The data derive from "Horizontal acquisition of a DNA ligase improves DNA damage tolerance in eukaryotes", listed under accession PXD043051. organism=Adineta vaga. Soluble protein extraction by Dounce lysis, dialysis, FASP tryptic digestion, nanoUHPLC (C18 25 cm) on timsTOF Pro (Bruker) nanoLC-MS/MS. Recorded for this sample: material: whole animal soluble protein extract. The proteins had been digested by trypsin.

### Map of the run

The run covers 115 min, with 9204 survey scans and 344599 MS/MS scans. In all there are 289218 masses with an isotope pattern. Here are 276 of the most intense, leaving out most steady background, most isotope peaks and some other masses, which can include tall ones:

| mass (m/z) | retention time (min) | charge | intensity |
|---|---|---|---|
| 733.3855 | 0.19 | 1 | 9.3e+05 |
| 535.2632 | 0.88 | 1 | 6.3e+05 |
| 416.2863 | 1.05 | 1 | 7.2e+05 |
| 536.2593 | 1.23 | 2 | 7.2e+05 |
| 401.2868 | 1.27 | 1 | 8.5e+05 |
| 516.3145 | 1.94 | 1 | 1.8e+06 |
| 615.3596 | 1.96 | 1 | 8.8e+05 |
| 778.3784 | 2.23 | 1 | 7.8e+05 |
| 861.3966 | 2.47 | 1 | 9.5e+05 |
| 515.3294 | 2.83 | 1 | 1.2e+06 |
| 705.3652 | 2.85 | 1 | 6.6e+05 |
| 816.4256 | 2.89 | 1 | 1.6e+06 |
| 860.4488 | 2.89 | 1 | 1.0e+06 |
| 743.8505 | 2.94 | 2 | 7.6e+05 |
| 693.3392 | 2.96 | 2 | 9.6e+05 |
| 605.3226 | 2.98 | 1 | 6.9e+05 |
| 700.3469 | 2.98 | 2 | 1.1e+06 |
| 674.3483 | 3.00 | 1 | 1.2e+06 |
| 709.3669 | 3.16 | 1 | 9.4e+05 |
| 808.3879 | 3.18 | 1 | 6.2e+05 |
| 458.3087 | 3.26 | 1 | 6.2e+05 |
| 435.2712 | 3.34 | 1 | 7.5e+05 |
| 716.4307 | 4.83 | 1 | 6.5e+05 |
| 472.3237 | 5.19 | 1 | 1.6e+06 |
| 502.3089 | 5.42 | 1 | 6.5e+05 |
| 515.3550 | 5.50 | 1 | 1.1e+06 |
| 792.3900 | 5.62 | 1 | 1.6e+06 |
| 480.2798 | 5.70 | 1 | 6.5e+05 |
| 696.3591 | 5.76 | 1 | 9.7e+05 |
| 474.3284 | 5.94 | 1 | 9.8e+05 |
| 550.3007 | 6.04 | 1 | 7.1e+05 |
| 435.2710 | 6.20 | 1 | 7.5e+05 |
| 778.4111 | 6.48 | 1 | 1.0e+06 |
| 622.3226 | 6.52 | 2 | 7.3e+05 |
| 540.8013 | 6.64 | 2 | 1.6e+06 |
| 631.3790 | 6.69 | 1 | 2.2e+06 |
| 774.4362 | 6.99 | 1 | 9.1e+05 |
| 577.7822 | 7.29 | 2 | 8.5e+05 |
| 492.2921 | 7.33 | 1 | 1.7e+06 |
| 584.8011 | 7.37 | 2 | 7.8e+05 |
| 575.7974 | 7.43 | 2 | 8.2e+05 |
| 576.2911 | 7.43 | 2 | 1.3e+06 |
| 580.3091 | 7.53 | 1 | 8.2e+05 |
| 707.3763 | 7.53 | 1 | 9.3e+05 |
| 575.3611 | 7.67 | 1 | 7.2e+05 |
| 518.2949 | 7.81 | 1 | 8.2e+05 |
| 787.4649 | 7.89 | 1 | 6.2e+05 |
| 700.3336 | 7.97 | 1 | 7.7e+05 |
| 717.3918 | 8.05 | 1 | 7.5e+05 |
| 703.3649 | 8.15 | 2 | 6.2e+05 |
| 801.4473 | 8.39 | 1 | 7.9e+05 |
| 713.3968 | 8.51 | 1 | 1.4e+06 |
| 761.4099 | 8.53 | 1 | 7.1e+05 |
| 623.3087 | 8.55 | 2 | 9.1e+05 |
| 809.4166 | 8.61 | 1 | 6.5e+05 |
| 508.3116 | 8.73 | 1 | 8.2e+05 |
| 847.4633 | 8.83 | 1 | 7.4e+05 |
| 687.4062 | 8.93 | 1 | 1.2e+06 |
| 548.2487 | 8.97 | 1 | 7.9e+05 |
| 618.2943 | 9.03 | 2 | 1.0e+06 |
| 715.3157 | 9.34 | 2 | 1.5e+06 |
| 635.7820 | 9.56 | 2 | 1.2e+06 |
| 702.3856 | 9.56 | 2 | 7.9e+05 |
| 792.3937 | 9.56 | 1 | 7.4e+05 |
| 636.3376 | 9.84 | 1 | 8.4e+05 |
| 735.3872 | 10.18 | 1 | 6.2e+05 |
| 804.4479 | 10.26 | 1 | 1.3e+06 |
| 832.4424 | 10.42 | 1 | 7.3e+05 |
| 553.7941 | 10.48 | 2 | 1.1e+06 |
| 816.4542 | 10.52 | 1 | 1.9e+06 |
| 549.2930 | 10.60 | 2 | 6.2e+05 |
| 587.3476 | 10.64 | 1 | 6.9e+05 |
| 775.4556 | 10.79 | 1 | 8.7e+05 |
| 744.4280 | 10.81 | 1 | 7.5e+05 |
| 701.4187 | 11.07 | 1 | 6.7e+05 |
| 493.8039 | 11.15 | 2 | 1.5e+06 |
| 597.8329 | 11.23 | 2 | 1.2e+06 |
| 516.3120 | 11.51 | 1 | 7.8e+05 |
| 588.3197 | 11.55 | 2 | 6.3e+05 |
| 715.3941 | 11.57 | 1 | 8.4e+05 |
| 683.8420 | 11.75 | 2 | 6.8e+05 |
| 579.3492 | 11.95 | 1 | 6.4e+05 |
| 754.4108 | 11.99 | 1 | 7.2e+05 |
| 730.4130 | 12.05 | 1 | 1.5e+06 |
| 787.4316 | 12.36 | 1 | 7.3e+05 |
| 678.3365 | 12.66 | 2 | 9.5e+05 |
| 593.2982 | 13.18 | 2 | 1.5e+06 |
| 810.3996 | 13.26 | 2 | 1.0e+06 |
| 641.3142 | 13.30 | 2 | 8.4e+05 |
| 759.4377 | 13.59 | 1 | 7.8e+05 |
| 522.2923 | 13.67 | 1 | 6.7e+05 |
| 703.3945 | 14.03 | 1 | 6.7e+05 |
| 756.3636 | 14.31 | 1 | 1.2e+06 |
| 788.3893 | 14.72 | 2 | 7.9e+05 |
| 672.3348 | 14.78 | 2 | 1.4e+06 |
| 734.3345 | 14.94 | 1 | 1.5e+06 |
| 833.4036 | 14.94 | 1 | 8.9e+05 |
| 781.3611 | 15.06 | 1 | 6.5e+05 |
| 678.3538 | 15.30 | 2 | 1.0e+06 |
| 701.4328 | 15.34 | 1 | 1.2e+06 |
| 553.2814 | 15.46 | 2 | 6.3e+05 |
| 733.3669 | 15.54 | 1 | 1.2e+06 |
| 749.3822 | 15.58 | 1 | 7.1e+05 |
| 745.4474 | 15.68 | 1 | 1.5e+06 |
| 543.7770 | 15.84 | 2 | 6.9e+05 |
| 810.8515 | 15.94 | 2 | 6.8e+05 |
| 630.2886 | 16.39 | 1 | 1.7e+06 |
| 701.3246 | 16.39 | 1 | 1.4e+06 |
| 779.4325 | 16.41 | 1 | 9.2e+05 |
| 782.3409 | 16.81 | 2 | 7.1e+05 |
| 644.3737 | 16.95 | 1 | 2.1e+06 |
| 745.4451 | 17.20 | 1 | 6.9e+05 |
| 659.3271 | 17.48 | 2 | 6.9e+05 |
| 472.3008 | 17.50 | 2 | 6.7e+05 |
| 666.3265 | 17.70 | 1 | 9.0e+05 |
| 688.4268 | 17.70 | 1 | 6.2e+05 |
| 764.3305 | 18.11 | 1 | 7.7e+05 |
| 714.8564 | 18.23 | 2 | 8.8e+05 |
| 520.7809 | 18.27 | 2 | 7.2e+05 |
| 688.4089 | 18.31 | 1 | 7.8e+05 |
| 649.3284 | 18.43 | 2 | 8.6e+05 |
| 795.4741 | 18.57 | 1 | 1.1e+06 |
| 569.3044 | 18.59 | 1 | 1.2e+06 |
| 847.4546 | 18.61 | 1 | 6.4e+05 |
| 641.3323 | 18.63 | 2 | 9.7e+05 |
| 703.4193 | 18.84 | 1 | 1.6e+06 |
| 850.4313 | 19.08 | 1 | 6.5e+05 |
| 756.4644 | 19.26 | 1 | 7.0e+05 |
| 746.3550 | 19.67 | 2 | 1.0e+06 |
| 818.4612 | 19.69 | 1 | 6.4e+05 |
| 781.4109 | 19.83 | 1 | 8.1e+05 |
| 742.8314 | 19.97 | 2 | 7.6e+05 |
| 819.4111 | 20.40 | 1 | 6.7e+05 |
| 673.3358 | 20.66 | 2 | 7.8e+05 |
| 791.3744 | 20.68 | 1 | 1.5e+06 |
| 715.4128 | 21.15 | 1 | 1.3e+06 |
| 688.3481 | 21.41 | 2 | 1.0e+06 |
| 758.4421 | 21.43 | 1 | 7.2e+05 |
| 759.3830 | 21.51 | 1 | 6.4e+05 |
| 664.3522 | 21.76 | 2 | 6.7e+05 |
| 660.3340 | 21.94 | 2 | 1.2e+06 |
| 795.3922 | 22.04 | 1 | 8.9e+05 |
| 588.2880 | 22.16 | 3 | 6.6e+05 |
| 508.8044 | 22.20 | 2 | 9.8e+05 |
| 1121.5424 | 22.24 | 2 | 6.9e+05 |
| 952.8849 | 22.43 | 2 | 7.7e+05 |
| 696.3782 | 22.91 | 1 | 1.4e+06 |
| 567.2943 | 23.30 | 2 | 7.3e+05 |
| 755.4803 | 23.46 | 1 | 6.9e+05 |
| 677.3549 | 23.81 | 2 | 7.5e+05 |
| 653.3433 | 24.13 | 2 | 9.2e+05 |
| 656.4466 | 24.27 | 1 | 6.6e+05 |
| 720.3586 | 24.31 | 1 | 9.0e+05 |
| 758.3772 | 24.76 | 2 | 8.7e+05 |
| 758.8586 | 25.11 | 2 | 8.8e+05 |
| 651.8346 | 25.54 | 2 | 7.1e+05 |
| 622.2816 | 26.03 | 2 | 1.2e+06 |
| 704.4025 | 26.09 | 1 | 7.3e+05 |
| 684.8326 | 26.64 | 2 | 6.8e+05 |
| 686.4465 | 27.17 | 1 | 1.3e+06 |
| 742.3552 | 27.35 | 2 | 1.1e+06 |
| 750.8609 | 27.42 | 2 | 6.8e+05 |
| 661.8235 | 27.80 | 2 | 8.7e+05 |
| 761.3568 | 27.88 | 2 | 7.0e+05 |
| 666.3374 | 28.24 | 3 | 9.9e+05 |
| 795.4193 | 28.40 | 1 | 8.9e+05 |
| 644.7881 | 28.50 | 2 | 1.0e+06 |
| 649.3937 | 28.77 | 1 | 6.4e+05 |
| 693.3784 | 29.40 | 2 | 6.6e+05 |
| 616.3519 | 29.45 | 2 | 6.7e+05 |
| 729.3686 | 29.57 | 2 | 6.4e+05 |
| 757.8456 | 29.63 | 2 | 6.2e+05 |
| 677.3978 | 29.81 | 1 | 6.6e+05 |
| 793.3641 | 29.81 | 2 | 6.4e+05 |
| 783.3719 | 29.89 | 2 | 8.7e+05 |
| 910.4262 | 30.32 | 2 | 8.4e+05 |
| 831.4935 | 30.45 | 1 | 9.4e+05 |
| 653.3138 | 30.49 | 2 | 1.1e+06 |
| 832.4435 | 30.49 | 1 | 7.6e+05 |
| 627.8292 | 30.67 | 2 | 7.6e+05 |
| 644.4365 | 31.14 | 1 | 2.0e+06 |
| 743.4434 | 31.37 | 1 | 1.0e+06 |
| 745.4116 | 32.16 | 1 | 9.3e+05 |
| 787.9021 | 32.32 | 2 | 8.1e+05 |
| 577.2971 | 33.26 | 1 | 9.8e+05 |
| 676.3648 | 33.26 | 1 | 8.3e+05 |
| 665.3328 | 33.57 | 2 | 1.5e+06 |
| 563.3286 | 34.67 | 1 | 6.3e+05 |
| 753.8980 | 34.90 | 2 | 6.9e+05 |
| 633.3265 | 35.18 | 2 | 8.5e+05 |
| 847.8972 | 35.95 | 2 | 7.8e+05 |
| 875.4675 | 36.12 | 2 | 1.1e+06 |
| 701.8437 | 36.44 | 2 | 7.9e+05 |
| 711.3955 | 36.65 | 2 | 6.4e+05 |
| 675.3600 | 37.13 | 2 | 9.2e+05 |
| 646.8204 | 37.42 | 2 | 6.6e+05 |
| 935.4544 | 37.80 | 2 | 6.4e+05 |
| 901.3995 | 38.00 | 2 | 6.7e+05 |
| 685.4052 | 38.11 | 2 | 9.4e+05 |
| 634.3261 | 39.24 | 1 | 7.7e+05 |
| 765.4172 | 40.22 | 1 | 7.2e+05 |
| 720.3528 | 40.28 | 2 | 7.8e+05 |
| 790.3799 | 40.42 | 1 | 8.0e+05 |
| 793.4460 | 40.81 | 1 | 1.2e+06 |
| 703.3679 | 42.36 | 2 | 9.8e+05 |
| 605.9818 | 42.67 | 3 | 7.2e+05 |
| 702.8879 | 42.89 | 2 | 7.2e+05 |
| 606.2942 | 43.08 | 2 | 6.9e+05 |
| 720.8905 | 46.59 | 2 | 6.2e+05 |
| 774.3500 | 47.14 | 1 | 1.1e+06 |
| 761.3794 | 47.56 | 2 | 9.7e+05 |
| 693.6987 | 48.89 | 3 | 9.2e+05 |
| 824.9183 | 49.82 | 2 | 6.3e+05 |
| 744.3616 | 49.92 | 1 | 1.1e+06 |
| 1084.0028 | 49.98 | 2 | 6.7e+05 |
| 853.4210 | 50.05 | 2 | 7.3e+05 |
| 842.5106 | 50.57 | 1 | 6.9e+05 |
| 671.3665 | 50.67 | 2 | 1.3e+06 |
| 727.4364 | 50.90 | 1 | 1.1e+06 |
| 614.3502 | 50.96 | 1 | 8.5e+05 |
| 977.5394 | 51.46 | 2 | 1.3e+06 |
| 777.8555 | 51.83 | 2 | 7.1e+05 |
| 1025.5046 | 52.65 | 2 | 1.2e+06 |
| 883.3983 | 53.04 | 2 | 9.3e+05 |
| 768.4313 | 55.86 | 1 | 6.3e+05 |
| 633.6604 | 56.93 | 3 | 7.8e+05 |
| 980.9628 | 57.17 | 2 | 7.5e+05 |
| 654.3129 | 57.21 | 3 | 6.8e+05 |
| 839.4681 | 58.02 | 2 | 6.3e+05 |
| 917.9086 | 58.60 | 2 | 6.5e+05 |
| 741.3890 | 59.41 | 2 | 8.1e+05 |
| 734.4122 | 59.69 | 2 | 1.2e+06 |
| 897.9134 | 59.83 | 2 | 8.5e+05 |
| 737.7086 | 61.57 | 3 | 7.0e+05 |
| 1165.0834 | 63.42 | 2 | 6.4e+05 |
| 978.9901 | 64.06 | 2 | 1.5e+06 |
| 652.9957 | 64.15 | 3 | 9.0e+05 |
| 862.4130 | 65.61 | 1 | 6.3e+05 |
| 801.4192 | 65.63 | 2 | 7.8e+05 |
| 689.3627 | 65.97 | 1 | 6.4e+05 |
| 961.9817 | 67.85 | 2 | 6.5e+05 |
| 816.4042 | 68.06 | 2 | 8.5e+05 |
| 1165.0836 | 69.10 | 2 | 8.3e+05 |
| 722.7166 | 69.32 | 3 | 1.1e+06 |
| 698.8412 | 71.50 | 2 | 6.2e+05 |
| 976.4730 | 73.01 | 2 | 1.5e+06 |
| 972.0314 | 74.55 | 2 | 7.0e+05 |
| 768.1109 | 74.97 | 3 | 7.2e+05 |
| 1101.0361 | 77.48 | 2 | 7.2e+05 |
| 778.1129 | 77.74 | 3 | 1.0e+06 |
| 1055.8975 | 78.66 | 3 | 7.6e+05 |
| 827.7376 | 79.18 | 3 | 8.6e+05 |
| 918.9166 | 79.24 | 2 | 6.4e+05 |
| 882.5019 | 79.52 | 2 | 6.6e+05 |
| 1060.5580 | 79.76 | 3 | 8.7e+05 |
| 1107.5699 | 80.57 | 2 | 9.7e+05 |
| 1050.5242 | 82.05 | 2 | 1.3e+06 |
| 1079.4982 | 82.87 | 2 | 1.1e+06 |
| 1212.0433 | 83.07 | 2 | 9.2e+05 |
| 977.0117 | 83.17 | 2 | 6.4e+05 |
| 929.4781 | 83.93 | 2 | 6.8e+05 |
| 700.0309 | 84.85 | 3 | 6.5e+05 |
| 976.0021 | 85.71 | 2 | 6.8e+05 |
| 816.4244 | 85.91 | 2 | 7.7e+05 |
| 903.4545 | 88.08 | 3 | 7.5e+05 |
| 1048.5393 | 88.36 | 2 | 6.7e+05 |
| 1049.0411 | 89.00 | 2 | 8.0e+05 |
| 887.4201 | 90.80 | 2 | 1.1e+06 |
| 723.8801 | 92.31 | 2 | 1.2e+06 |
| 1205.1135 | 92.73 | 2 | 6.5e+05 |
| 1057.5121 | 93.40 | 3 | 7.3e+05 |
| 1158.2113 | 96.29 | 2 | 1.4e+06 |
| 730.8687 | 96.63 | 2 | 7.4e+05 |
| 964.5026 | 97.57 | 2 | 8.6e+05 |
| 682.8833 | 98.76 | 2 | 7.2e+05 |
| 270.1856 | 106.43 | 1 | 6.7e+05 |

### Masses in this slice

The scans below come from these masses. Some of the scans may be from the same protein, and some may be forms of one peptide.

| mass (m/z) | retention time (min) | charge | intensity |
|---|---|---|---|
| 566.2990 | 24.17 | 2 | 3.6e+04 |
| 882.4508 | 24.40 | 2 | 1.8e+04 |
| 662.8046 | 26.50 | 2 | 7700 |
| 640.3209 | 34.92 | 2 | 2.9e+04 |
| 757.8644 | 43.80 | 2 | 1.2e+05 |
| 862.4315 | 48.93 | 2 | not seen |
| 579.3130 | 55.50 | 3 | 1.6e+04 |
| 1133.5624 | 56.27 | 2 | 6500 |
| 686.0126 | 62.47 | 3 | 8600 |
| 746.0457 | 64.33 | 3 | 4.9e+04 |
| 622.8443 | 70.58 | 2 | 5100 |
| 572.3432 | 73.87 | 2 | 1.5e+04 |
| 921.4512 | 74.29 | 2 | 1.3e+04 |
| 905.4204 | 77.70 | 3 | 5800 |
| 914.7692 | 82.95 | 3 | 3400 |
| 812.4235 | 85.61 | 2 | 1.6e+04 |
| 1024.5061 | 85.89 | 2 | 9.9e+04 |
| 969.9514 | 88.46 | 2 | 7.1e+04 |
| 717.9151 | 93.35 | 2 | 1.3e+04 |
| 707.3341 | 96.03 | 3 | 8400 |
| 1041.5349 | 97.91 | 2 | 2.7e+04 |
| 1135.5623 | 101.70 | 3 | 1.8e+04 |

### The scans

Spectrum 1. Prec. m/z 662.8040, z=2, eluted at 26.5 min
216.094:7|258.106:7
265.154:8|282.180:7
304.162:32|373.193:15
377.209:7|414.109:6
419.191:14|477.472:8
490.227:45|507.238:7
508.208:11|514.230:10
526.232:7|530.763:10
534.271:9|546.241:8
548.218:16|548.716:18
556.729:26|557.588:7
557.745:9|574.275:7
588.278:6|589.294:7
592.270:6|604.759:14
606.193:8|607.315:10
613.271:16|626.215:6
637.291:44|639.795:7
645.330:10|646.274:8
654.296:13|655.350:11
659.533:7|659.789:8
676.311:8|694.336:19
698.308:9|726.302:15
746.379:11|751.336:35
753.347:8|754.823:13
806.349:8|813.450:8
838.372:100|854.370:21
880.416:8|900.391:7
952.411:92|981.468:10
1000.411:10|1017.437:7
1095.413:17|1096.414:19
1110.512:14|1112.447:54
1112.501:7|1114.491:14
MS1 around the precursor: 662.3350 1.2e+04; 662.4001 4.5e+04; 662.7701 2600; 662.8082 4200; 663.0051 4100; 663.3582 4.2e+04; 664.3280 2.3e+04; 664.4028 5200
Call: VLC(cam)NSNFADER
Estimated probability: 0.99
Fragment assignments: 304.162 is y2, 373.193 is b3, 419.191 is y3, 490.227 is y4, 548.218 is y9-NH3++, 548.716 is y9-NH3++ 13C, 556.729 is y9++, 574.275 is b5, 604.759 is y10-NH3++, 613.271 is y10++, 637.291 is y5, 654.296 is parent-NH3++, 751.336 is y6, 838.372 is y7, 952.411 is y8, 1095.413 is y9-NH3, 1096.414 is y9-NH3 13C, 1112.447 is y9

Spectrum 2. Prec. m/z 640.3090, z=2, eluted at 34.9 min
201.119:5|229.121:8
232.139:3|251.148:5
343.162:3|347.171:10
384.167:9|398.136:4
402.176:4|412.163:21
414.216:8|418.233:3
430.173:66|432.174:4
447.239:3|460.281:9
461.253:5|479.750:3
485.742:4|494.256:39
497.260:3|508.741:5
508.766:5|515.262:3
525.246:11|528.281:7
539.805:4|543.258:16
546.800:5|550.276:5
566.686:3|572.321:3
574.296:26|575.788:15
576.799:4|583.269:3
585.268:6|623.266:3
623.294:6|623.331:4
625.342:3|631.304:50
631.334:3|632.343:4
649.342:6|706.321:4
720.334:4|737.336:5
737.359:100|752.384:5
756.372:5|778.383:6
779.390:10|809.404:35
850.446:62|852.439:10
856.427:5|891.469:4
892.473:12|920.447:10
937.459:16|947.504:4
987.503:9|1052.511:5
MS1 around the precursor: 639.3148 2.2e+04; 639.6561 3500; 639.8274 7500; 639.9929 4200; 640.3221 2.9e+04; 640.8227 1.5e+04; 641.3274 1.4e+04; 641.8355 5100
Call: EYHIYNLDGR
Estimated probability: 0.99
Fragment assignments: 229.121 is LD internal, 232.139 is y2, 343.162 is NLD internal, 347.171 is y3, 402.176 is a3, 412.163 is b3-H2O, 414.216 is YHI internal, 430.173 is b3, 485.742 is y8-NH3++, 494.256 is y8++, 515.262 is a4, 525.246 is b4-H2O, 543.258 is b4, 574.296 is y5, 575.788 is y9++, 631.304 is parent-H2O++, 706.321 is b5, 720.334 is y6-NH3, 737.359 is y6, 850.446 is y7, 987.503 is y8

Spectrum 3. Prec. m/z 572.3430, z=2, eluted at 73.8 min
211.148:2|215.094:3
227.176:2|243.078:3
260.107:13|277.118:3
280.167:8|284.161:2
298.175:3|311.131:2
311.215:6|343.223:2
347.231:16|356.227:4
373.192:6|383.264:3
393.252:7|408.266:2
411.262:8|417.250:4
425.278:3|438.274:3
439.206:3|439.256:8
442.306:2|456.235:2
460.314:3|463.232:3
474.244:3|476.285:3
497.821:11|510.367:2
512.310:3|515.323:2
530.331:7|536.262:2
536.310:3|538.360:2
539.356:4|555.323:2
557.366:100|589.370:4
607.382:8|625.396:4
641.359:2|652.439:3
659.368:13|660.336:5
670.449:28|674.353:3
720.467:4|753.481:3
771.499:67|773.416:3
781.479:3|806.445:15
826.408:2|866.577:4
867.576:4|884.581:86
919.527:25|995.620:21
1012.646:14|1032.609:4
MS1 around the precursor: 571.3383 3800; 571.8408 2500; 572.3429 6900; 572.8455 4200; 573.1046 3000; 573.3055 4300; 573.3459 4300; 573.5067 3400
Call: MQLTLPLSLK
Estimated probability: 0.99
Fragment assignments: 243.078 is b2-NH3, 260.107 is b2, 280.167 is PLS-H2O internal, 298.175 is PLS internal, 347.231 is y3, 373.192 is b3, 411.262 is LPLS internal, 425.278 is LTLP internal, 442.306 is y4-H2O, 456.235 is b4-H2O, 460.314 is y4, 474.244 is b4, 497.821 is y9-H2O++, 539.356 is y5-H2O, 557.366 is y5, 652.439 is y6-H2O, 670.449 is y6, 753.481 is y7-H2O, 771.499 is y7, 866.577 is y8-H2O, 884.581 is y8, 995.620 is y9-NH3, 1012.646 is y9

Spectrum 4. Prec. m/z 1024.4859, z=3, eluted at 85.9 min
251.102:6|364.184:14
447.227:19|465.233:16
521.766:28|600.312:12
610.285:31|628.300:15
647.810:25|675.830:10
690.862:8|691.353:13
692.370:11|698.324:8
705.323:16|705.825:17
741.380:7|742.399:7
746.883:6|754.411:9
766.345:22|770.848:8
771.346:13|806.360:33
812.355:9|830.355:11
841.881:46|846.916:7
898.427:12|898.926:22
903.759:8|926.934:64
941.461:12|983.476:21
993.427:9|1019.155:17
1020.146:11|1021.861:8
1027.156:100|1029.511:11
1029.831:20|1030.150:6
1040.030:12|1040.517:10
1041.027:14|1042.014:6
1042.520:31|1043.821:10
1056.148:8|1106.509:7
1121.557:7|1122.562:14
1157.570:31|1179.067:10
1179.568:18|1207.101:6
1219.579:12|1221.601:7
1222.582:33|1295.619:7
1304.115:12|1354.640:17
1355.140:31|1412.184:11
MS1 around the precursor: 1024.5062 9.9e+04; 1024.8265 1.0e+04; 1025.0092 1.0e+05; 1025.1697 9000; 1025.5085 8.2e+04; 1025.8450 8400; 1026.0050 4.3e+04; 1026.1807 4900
Call: SYLTYSDYLLGLAAMDPSTSHGGAPAEQR
Estimated probability: 0.99
Fragment assignments: 251.102 is b2, 364.184 is b3, 447.227 is b4-H2O, 465.233 is b4, 600.312 is y5, 610.285 is b5-H2O, 628.300 is b5, 647.810 is y13++, 705.323 is y14++, 705.825 is y14++ 13C, 770.848 is y15++, 771.346 is y15++ 13C, 806.360 is y16++, 812.355 is b7-H2O, 830.355 is b7, 841.881 is y17++, 898.427 is y18++, 898.926 is y18++ 13C, 926.934 is y19++, 983.476 is y20++, 993.427 is b8, 1040.030 is y21++, 1106.509 is b9, 1121.557 is y22++, 1179.067 is y23++, 1179.568 is y12-H2O, 1219.579 is b10, 1222.582 is y24++, 1295.619 is y25-NH3++, 1304.115 is y25++, 1354.640 is y26++, 1355.140 is y26++ 13C

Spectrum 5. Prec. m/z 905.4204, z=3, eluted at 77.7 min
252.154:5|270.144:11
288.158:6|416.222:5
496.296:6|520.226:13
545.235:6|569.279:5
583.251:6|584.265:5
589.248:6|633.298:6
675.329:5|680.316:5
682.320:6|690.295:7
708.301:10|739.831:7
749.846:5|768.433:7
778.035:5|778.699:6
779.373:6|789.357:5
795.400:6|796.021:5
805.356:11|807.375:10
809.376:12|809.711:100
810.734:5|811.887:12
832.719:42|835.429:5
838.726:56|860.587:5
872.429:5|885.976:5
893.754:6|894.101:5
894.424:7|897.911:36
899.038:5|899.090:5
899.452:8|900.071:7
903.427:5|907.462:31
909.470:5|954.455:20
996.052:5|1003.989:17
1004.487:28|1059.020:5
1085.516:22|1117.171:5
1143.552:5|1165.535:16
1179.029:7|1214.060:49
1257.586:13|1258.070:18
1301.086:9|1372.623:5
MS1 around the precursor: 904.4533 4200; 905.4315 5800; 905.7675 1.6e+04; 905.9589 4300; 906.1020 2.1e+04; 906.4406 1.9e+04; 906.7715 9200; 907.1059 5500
Call: ISSPC(cam)YVLGDIHGNYQDLVC(cam)FEK
Estimated probability: 0.99
Fragment assignments: 270.144 is b3-H2O, 288.158 is b3, 520.226 is PC(cam)YV internal, 545.235 is b5, 583.251 is y4, 682.320 is y5, 690.295 is b6-H2O, 708.301 is b6, 779.373 is a7, 789.357 is b7-H2O, 795.400 is y6, 807.375 is b7, 809.711 is y20+++, 811.887 is y13++, 838.726 is y21+++, 894.424 is b16-NH3++, 897.911 is y15++, 954.455 is y16++, 1003.989 is y17++, 1004.487 is y17++ 13C, 1085.516 is y18++, 1165.535 is y19++, 1214.060 is y20++, 1257.586 is y21++, 1301.086 is y22++, 1372.623 is y11

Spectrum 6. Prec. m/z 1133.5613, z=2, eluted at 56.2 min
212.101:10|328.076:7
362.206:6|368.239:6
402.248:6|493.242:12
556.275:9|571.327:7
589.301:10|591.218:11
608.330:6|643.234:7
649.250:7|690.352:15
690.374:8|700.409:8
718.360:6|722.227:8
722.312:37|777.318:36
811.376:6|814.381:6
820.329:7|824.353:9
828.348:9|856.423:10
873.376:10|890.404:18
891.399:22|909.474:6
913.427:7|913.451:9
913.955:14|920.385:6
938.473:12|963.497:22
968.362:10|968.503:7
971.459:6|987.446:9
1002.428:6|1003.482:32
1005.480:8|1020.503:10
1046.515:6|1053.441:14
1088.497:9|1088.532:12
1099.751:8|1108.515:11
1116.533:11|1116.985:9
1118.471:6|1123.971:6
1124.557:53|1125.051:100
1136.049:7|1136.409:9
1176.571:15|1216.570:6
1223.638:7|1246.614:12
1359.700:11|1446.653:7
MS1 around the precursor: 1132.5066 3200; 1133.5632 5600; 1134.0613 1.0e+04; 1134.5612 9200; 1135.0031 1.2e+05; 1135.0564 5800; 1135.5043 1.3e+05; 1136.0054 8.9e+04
Call: QPDPNNQLIASPQEQLMGSAK
Estimated probability: 0.90
Fragment assignments: 362.206 is y4, 493.242 is y5, 589.301 is y6-NH3, 649.250 is b6-NH3, 777.318 is b7-NH3, 890.404 is b8-NH3, 963.497 is y18++, 1003.482 is b9-NH3, 1020.503 is b9, 1088.532 is y10, 1124.557 is parent-H2O++, 1125.051 is parent-NH3++, 1246.614 is y12, 1359.700 is y13
Likely interfering peptide: VINDNPYGNGTAIFTTNGATAR, 2+, precursor 1134.06. Ions: 556.275 is b5, 690.352 is y7, 938.473 is y9, 1216.570 is b12, 1223.638 is y12

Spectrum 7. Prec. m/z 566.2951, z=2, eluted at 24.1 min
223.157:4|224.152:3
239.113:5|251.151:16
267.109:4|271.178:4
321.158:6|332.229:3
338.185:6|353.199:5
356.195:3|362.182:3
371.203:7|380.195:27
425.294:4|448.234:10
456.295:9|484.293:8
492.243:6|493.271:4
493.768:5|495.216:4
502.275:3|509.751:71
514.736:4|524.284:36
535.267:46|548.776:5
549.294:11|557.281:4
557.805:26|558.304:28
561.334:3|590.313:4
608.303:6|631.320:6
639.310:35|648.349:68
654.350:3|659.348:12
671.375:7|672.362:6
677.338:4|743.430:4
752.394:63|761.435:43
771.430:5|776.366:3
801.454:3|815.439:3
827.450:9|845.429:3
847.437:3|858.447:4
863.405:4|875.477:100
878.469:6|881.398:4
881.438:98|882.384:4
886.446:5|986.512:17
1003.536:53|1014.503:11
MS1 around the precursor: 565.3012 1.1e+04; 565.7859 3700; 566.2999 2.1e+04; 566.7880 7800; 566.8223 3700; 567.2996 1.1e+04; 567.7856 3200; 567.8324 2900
Call: LHEIDSVYR
Estimated probability: 0.99
Fragment assignments: 223.157 is a2, 251.151 is b2, 321.158 is y2-NH3, 338.185 is y2, 362.182 is b3-H2O, 380.195 is b3, 495.216 is HEID internal, 509.751 is y8++, 524.284 is y4, 608.303 is b5, 639.310 is y5, 752.394 is y6, 881.438 is y7

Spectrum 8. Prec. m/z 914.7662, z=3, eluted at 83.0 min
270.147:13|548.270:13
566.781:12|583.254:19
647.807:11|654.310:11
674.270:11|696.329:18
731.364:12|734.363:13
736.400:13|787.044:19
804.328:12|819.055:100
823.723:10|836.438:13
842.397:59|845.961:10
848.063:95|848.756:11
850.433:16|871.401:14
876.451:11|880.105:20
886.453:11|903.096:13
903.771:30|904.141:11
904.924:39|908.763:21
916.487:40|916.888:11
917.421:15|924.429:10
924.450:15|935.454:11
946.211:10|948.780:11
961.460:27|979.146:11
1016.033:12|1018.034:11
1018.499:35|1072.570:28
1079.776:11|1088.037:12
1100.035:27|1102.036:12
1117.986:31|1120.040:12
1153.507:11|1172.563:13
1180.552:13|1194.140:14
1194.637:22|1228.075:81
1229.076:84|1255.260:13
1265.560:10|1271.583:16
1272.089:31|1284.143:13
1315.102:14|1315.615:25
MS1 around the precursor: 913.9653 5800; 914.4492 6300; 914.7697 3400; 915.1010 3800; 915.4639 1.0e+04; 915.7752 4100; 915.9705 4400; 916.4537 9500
Call: LSSPC(cam)YILGDIHGNYQDLLC(cam)FEK
Estimated probability: 0.45
Other contenders: LSSPC(cam)YILGDIHGNYQDLIC(cam)FEK - 0.45
Leucine and isoleucine cannot be told apart here.
Fragment assignments under the best match: 270.147 is b3-H2O, 583.254 is y4, 696.329 is y5, 819.055 is y20+++, 848.063 is y21+++, 904.924 is y15++, 908.763 is parent-H2O+++, 924.450 is y7, 961.460 is y16++, 1228.075 is y20++, 1271.583 is y21++, 1272.089 is y21++ 13C, 1315.102 is y22++, 1315.615 is y22++ 13C

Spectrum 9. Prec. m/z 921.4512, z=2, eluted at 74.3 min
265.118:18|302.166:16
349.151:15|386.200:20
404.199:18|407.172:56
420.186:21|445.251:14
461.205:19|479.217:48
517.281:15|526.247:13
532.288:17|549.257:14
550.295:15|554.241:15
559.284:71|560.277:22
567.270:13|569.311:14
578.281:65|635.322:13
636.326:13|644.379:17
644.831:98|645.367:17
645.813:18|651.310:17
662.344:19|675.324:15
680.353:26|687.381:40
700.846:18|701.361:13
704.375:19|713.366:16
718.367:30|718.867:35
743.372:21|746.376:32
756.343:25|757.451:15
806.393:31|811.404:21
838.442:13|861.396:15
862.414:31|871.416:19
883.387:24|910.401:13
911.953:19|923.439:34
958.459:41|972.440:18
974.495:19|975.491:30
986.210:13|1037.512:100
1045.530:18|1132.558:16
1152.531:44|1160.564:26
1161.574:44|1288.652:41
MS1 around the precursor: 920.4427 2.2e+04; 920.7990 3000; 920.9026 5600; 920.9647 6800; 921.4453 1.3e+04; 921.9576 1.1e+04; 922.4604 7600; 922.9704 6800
Call: GYWFPFDEIKPGETR
Estimated probability: 0.90
Fragment assignments: 407.172 is b3, 526.247 is a4, 554.241 is b4, 559.284 is y5, 578.281 is WFPF internal, 644.831 is y11++, 687.381 is y6, 718.367 is y12++, 718.867 is y12++ 13C, 811.404 is y13++, 1288.652 is y11

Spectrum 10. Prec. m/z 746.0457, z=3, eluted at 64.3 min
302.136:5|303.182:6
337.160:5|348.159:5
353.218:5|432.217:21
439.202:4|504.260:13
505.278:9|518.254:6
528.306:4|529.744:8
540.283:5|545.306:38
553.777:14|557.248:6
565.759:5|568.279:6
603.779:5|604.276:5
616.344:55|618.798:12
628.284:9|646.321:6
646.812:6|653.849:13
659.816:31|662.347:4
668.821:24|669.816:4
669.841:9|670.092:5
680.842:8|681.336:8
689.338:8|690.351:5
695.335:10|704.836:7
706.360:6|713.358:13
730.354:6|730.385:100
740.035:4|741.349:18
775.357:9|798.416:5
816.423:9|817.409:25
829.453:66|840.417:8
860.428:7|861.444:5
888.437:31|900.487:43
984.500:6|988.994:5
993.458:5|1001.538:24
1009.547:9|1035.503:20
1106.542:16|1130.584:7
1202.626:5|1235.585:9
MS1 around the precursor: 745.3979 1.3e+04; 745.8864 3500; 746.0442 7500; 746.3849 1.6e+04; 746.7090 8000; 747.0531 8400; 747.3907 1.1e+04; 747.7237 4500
Call: unidentified

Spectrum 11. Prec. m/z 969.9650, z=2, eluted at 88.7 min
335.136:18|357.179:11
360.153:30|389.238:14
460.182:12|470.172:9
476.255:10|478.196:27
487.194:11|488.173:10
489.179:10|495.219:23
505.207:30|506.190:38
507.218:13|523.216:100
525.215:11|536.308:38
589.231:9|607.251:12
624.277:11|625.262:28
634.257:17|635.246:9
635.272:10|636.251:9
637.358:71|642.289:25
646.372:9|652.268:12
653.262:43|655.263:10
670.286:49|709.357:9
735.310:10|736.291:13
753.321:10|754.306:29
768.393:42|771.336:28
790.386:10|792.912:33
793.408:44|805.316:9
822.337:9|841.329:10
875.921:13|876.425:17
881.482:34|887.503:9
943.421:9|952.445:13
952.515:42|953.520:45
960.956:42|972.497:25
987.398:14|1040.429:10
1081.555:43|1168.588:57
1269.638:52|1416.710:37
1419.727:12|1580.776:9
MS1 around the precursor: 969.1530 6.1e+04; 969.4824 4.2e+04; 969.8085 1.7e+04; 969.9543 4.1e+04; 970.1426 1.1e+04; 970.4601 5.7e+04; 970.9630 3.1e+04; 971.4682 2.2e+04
Call: STGNYFTSEALMTFLEK
Estimated probability: 0.99
Fragment assignments: 335.136 is GNY internal, 360.153 is b4, 389.238 is y3, 495.219 is a5, 505.207 is b5-H2O, 506.190 is b5-NH3, 523.216 is b5, 536.308 is y4, 637.358 is y5, 642.289 is a6, 652.268 is b6-H2O, 653.262 is b6-NH3, 670.286 is b6, 753.321 is b7-H2O, 754.306 is b7-NH3, 768.393 is y6, 771.336 is b7, 790.386 is y13++, 841.329 is b8-NH3, 875.921 is y15++, 876.425 is y15++ 13C, 881.482 is y7, 952.515 is y8, 953.520 is y8 13C, 960.956 is parent-H2O++, 987.398 is b9, 1040.429 is b10-H2O, 1081.555 is y9, 1168.588 is y10, 1269.638 is y11, 1416.710 is y12

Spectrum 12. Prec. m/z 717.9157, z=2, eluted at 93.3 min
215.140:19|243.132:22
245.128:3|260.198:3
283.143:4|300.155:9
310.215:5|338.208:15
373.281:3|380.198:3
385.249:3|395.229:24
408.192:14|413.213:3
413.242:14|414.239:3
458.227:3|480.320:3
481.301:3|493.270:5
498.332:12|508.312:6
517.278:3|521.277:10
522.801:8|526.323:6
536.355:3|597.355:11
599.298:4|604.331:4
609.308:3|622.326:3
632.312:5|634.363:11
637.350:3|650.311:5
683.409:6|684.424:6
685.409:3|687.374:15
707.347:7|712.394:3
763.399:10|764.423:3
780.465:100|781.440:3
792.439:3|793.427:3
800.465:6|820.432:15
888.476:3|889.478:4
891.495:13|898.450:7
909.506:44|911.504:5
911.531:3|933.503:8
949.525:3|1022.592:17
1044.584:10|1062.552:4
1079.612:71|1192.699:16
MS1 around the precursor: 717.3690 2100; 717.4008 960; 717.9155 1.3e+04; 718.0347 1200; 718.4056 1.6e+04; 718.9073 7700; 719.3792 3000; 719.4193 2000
Call: ELLGLEPFYLLK
Estimated probability: 0.99
Fragment assignments: 215.140 is a2, 243.132 is b2, 245.128 is PF internal, 260.198 is y2, 300.155 is GLE internal, 338.208 is b3-H2O, 373.281 is y3, 395.229 is b4-H2O, 408.192 is PFY internal, 413.242 is b4, 498.332 is a5, 508.312 is b5-H2O, 521.277 is PFYL internal, 526.323 is b5, 634.363 is PFYLL internal, 637.350 is b6-H2O, 683.409 is y5, 780.465 is y6, 891.495 is y7-H2O, 909.506 is y7, 1022.592 is y8, 1062.552 is b9, 1079.612 is y9, 1192.699 is y10

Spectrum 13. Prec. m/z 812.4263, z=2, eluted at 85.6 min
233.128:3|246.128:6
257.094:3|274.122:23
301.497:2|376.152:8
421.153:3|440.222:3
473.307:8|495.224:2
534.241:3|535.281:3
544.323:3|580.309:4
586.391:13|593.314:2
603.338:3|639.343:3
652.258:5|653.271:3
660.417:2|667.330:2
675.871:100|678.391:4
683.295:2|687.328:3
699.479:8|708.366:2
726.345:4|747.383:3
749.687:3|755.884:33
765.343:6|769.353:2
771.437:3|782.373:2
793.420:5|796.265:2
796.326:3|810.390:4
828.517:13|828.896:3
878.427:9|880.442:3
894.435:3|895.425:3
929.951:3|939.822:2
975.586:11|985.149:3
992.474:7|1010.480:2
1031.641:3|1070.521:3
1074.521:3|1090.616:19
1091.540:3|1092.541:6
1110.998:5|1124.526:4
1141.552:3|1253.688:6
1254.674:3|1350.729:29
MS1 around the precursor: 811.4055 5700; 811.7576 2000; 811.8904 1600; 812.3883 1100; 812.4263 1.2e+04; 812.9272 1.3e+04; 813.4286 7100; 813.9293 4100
Call: IC(cam)PYDFELINVIK
Estimated probability: 0.99
Fragment assignments: 246.128 is a2, 274.122 is b2, 376.152 is PYD internal, 421.153 is C(cam)PY internal, 473.307 is y4, 534.241 is b4, 586.391 is y5, 652.258 is PYDFE internal, 675.871 is y11++, 699.479 is y6, 755.884 is y12++, 765.343 is PYDFEL internal, 796.326 is b6, 828.517 is y7, 975.586 is y8, 1090.616 is y9, 1253.688 is y10, 1350.729 is y11

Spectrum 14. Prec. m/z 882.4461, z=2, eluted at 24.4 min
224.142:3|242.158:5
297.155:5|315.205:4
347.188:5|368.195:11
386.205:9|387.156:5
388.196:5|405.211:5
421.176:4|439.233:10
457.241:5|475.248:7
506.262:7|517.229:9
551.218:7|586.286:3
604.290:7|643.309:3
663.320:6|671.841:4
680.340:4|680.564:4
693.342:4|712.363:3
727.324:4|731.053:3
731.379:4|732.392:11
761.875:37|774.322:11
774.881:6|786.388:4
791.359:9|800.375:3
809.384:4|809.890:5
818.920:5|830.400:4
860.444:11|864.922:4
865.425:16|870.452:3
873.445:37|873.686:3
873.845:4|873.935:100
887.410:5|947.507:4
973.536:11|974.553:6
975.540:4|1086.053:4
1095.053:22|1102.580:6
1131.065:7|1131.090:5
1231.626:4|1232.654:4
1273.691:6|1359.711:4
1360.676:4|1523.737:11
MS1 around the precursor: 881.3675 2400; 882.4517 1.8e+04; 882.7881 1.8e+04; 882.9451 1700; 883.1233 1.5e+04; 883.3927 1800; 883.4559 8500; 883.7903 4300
Call: QIYEQELQKEQEAK
Estimated probability: 0.99
Fragment assignments: 224.142 is b2-H2O, 347.188 is y3, 386.205 is QKE internal, 405.211 is b3, 457.241 is y4-H2O, 475.248 is y4, 517.229 is b4-NH3, 586.286 is y5-H2O, 604.290 is y5, 671.841 is y11-NH3++, 680.340 is y11++, 732.392 is y6, 761.875 is y12++, 774.322 is b6-NH3, 791.359 is b6, 800.375 is b13-H2O++, 809.384 is b13++, 809.890 is y13-NH3++, 860.444 is y7, 873.445 is parent-H2O++, 873.935 is parent-NH3++, 887.410 is b7-NH3, 973.536 is y8, 1102.580 is y9

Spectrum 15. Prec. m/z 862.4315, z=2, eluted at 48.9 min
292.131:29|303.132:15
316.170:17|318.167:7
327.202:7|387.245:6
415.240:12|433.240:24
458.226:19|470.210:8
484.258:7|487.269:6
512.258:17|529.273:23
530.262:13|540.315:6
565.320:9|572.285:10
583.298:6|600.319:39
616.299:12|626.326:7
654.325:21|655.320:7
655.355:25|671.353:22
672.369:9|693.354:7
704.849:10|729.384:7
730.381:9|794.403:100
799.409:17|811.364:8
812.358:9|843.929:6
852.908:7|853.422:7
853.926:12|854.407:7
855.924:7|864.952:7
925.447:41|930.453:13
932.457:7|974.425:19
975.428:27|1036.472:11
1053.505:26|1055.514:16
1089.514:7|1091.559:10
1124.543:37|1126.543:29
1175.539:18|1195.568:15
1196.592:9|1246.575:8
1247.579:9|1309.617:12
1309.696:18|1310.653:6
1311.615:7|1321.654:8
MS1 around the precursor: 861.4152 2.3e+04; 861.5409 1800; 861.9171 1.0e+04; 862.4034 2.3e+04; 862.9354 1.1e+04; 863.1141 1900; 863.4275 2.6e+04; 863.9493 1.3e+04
Call: AMIVNAAQMPTYSQAK
Estimated probability: 0.99
Fragment assignments: 316.170 is b3, 327.202 is IVN internal, 387.245 is a4, 415.240 is b4, 433.240 is y4, 512.258 is b5-NH3, 529.273 is b5, 583.298 is b6-NH3, 600.319 is b6, 654.325 is b7-NH3, 655.320 is y12++, 671.353 is b7, 704.849 is y13++, 794.403 is y7, 799.409 is b8, 853.422 is parent-H2O++, 853.926 is parent-NH3++, 925.447 is y8, 930.453 is b9, 1036.472 is y9-NH3, 1053.505 is y9, 1124.543 is y10, 1195.568 is y11, 1309.617 is y12

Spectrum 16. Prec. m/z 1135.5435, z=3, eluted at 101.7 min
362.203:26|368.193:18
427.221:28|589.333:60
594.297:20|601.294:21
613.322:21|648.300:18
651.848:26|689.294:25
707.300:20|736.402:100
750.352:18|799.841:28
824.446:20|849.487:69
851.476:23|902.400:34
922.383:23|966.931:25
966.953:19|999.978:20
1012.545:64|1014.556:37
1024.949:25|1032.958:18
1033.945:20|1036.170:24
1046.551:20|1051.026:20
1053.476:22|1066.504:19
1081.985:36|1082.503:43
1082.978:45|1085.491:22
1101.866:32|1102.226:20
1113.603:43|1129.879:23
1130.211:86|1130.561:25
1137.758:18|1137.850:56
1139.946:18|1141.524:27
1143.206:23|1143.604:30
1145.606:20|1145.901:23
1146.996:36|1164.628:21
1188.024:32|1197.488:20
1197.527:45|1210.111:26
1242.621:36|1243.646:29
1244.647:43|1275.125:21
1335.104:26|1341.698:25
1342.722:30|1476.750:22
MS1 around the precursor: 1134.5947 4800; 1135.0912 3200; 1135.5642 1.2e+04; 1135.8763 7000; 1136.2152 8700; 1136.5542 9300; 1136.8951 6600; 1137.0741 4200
Call: KEQDFTSPDAYNDYLEM(ox)VETYIFNLTNK
Estimated probability: 0.90
Fragment assignments: 362.203 is y3, 368.193 is b3-H2O, 589.333 is y5, 648.300 is b5, 736.402 is y6, 849.487 is y7, 1012.545 is y8, 1053.476 is y17-NH3++, 1081.985 is b18++, 1113.603 is y9, 1188.024 is b20-H2O++, 1242.621 is y10, 1335.104 is b22++, 1341.698 is y11

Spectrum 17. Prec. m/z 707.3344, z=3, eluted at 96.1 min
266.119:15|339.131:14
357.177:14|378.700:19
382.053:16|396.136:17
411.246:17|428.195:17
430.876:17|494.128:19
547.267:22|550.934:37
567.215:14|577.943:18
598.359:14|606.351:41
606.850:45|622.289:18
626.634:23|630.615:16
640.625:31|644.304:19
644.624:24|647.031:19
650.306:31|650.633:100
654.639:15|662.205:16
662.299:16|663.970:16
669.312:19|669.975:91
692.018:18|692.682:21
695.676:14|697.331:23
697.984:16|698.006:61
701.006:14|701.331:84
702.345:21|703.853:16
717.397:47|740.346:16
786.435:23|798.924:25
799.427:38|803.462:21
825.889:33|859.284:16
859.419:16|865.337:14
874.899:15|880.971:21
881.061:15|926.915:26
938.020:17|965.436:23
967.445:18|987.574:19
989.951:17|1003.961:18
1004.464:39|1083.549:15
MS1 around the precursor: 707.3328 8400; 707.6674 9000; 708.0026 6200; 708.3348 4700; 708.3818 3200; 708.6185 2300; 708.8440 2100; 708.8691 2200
Call: unidentified

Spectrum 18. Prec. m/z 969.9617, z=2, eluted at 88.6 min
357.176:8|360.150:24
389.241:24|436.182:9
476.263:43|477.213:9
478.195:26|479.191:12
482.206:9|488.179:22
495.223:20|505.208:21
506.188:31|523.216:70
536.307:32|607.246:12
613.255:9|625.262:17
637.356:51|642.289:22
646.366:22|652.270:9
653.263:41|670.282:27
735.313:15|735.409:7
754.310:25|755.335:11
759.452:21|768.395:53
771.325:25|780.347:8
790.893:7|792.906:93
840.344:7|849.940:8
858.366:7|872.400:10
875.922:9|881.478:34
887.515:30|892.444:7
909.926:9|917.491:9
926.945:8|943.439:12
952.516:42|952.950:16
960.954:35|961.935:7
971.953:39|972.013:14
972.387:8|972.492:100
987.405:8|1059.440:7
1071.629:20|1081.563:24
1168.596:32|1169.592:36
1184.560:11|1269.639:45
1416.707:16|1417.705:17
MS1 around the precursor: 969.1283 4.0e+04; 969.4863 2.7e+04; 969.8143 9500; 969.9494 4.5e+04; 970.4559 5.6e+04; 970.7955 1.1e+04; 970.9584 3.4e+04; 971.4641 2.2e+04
Same precursor as scan 11 and at about the same time. Recurring here: scan 11's y6, y7, y8, y9, y10, y11, y12 and y15++.
Call: STGNYFTSEALMTFLEK
Estimated probability: 0.99
Fragment assignments: 360.150 is b4, 389.241 is y3, 436.182 is TGNY internal, 482.206 is GNYF internal, 495.223 is a5, 505.208 is b5-H2O, 506.188 is b5-NH3, 523.216 is b5, 536.307 is y4, 637.356 is y5, 642.289 is a6, 652.270 is b6-H2O, 653.263 is b6-NH3, 670.282 is b6, 754.310 is b7-NH3, 768.395 is y6, 771.325 is b7, 840.344 is b8-H2O, 858.366 is b8, 875.922 is y15++, 881.478 is y7, 952.516 is y8, 960.954 is parent-H2O++, 987.405 is b9, 1081.563 is y9, 1168.596 is y10, 1169.592 is y10 13C, 1269.639 is y11, 1416.707 is y12, 1417.705 is y12 13C

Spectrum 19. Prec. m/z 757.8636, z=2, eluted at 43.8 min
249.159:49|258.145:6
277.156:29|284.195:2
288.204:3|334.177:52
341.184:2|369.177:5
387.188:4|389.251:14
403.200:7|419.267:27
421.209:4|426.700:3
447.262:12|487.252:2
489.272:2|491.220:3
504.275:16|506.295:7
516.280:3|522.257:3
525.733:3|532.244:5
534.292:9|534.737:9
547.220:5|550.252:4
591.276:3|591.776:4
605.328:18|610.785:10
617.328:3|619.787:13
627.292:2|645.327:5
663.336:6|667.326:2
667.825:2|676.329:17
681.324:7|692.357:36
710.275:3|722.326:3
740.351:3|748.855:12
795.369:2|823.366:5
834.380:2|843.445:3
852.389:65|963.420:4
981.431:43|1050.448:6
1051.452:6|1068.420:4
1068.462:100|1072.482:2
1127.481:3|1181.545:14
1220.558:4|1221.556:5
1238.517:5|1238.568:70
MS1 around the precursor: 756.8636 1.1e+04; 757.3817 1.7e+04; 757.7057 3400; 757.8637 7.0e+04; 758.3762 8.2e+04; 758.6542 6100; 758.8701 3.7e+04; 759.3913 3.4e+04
Call: YIGLSEC(cam)SSETLR
Estimated probability: 0.99
Fragment assignments: 249.159 is a2, 258.145 is GLS internal, 277.156 is b2, 284.195 is IGL internal, 288.204 is y2, 334.177 is b3, 387.188 is GLSE internal, 389.251 is y3, 419.267 is a4, 426.700 is y7++, 447.262 is b4, 491.220 is y8++, 506.295 is a5, 516.280 is b5-H2O, 525.733 is y9-H2O++, 534.292 is b5, 534.737 is y9++, 591.276 is y10++, 591.776 is y10++ 13C, 605.328 is y5, 610.785 is y11-H2O++, 619.787 is y11++, 645.327 is b6-H2O, 663.336 is b6, 667.326 is y12-H2O++, 667.825 is y12-NH3++, 676.329 is y12++, 692.357 is y6, 748.855 is parent-H2O++, 795.369 is a7, 823.366 is b7, 834.380 is y7-H2O, 852.389 is y7, 963.420 is y8-H2O, 981.431 is y8, 1050.448 is y9-H2O, 1051.452 is y9-H2O 13C, 1068.462 is y9, 1181.545 is y10, 1220.558 is y11-H2O, 1221.556 is y11-NH3, 1238.568 is y11

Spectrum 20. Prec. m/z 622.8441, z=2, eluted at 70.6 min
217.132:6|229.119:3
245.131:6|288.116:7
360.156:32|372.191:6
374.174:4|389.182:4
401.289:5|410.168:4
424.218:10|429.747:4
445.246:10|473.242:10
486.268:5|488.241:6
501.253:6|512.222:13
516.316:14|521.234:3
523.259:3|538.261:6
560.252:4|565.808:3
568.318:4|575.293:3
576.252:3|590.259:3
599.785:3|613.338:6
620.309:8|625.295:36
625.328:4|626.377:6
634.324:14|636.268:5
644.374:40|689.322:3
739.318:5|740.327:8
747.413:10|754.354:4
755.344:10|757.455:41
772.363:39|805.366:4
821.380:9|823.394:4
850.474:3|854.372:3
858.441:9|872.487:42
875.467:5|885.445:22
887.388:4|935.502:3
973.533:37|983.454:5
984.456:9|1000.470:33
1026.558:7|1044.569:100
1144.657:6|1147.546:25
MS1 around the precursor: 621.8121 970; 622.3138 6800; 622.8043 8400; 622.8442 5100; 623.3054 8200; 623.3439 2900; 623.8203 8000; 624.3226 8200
Call: TVATDIQDLLR
Estimated probability: 0.99
Fragment assignments: 401.289 is y3, 488.241 is b5, 516.316 is y4, 644.374 is y5, 757.455 is y6, 872.487 is y7, 973.533 is y8, 1026.558 is y9-H2O, 1044.569 is y9

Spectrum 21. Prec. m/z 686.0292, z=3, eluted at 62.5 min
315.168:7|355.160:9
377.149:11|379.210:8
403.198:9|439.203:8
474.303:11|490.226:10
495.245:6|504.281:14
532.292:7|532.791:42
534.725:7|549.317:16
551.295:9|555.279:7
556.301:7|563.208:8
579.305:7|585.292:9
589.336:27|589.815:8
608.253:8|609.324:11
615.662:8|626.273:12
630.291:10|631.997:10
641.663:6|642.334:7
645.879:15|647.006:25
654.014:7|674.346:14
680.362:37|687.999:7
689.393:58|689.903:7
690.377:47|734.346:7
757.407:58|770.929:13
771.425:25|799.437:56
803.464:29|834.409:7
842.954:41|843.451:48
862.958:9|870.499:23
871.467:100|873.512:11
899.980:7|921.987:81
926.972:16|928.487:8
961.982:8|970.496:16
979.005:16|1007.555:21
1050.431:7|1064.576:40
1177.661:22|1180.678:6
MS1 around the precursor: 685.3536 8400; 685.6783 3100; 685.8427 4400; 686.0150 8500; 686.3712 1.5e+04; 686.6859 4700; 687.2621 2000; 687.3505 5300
Call: VNTGSGYSIIGHIAHFNLR
Estimated probability: 0.99
Fragment assignments: 315.168 is b3, 355.160 is b4-NH3, 379.210 is y6++, 504.281 is y8++, 532.292 is y4-NH3, 532.791 is y9++, 549.317 is y4, 585.292 is b12-NH3++, 589.336 is y10++, 645.879 is y11++, 680.362 is parent-NH3+++, 689.393 is y12++, 757.407 is y6, 770.929 is y13++, 799.437 is y14++, 842.954 is y15++, 843.451 is y15++ 13C, 862.958 is y16-NH3++, 870.499 is y7, 871.467 is y16++, 921.987 is y17++, 970.496 is y18-NH3++, 979.005 is y18++, 1007.555 is y8, 1064.576 is y9, 1177.661 is y10

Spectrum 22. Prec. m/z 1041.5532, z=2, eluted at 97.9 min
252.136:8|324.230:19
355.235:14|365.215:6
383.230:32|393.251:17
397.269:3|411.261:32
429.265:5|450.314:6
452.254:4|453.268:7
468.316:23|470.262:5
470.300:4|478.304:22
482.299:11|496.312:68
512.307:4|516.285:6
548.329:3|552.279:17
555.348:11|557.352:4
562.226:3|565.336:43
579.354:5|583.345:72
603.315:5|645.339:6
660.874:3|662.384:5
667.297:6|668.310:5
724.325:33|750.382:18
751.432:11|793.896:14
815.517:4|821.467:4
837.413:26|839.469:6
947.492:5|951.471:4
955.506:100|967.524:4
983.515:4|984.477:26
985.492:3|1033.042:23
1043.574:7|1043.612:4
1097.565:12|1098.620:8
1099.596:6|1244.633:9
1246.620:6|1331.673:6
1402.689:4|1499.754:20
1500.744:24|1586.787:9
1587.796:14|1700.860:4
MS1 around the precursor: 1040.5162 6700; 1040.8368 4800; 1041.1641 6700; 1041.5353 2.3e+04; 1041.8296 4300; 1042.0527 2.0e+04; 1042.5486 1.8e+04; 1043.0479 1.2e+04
Call: ATPLLSPASFLFLGDYVDR
Estimated probability: 0.80
Other contenders: ATPILSPASFLFLGDYVDR - 0.15
Leucine and isoleucine cannot be told apart here.
Fragment assignments under the best match: 252.136 is b3-H2O, 324.230 is PLL internal, 355.235 is a4, 365.215 is b4-H2O, 383.230 is b4, 411.261 is PLLS internal, 468.316 is a5, 478.304 is b5-H2O, 496.312 is b5, 516.285 is PASFL internal, 552.279 is y4, 555.348 is a6, 565.336 is b6-H2O, 579.354 is PLLSPA internal, 583.345 is b6, 662.384 is b7-H2O, 667.297 is y5, 724.325 is y6, 750.382 is y13++, 751.432 is b8, 793.896 is y14++, 837.413 is y7, 955.506 is y17++, 967.524 is b10-H2O, 984.477 is y8, 1033.042 is parent-NH3++, 1097.565 is y9, 1098.620 is b11, 1244.633 is y10, 1331.673 is y11, 1402.689 is y12, 1499.754 is y13, 1500.744 is y13 13C, 1586.787 is y14, 1587.796 is y14 13C

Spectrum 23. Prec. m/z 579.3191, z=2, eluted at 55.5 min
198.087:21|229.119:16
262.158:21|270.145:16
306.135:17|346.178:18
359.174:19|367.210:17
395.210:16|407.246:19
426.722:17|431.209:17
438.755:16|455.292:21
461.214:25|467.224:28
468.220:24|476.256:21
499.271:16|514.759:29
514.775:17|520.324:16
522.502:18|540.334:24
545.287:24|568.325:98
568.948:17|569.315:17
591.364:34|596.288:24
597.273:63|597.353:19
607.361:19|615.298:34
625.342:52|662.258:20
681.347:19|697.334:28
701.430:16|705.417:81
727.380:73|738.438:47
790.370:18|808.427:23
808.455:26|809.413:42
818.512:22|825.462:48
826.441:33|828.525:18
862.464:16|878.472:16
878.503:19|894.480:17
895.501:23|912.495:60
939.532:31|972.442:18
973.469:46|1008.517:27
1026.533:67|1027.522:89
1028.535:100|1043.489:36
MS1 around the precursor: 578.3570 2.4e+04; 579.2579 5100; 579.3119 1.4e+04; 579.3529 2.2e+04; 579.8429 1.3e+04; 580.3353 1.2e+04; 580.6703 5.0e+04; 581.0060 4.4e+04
Call: unknown

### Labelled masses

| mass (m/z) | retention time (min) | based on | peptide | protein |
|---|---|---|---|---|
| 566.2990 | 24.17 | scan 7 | LHEIDSVYR | tRNA (guanine(37)-N1)-methyltransferase (A0A814RZP3) |
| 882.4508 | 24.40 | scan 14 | QIYEQELQKEQEAK | tRNA (guanine(37)-N1)-methyltransferase (A0A814RZP3) |
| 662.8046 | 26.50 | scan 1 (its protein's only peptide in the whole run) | VLC(cam)NSNFADER | TBCC domain-containing protein 1 (A0A814CVN8) (rests on one peptide) |
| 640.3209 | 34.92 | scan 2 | EYHIYNLDGR | tRNA (guanine(37)-N1)-methyltransferase (A0A814RZP3) |
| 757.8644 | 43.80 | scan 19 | YIGLSEC(cam)SSETLR | NADP-dependent oxidoreductase domain-containing protein (A0A815MF76) |
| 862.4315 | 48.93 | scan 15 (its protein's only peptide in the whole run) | AMIVNAAQMPTYSQAK | Mitochondrial 2-oxoglutarate/malate carrier protein (A0A813V359) (rests on one peptide) |
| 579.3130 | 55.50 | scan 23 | unlabelled | - |
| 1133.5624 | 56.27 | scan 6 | QPDPNNQLIASPQEQLMGSAK | a variant or close relative of Serine/threonine-protein phosphatase (A0A814A2V9) |
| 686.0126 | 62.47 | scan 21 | VNTGSGYSIIGHIAHFNLR | tRNA (guanine(37)-N1)-methyltransferase (A0A814RZP3) |
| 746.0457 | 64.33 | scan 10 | unlabelled | - |
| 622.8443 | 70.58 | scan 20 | TVATDIQDLLR | Serine/threonine-protein phosphatase (A0A814A2V9) |
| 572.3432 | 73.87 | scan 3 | MQLTLPLSLK | tRNA (guanine(37)-N1)-methyltransferase (A0A814RZP3) |
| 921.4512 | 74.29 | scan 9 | GYWFPFDEIKPGETR | Serine/threonine-protein phosphatase (A0A814A2V9) |
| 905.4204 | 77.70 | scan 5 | ISSPC(cam)YVLGDIHGNYQDLVC(cam)FEK | Serine/threonine-protein phosphatase (A0A814A2V9) |
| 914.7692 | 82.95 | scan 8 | LSSPC(cam)YILGDIHGNYQDLLC(cam)FEK (I or L uncertain) | a variant or close relative of Serine/threonine-protein phosphatase (A0A814A2V9) |
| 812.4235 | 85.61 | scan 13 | IC(cam)PYDFELINVIK | a variant or close relative of Serine/threonine-protein phosphatase (A0A814A2V9) |
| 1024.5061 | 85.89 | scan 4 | SYLTYSDYLLGLAAMDPSTSHGGAPAEQR | Serine/threonine-protein phosphatase (A0A814A2V9) |
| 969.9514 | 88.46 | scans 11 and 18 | STGNYFTSEALMTFLEK | Serine/threonine-protein phosphatase (A0A814A2V9) |
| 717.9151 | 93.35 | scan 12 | ELLGLEPFYLLK | Serine/threonine-protein phosphatase (A0A814A2V9) |
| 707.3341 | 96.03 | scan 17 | unlabelled | - |
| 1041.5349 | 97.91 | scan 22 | ATPLLSPASFLFLGDYVDR (I or L uncertain) | Serine/threonine-protein phosphatase (A0A814A2V9) |
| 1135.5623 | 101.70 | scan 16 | KEQDFTSPDAYNDYLEM(ox)VETYIFNLTNK | a variant or close relative of tRNA (guanine(37)-N1)-methyltransferase (A0A814RZP3) |

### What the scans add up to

- Scans 2, 3, 7, 14, 16 and 21: 6 peptides of tRNA (guanine(37)-N1)-methyltransferase (XAT740_LOCUS20418, A0A814RZP3, Adineta ricciae) or of its close relatives.
- Scans 4, 5, 6, 8, 9, 11, 12, 13, 18, 20 and 22: 10 peptides of Serine/threonine-protein phosphatase (XAT740_LOCUS8320, A0A814A2V9, Adineta ricciae) or of its close relatives.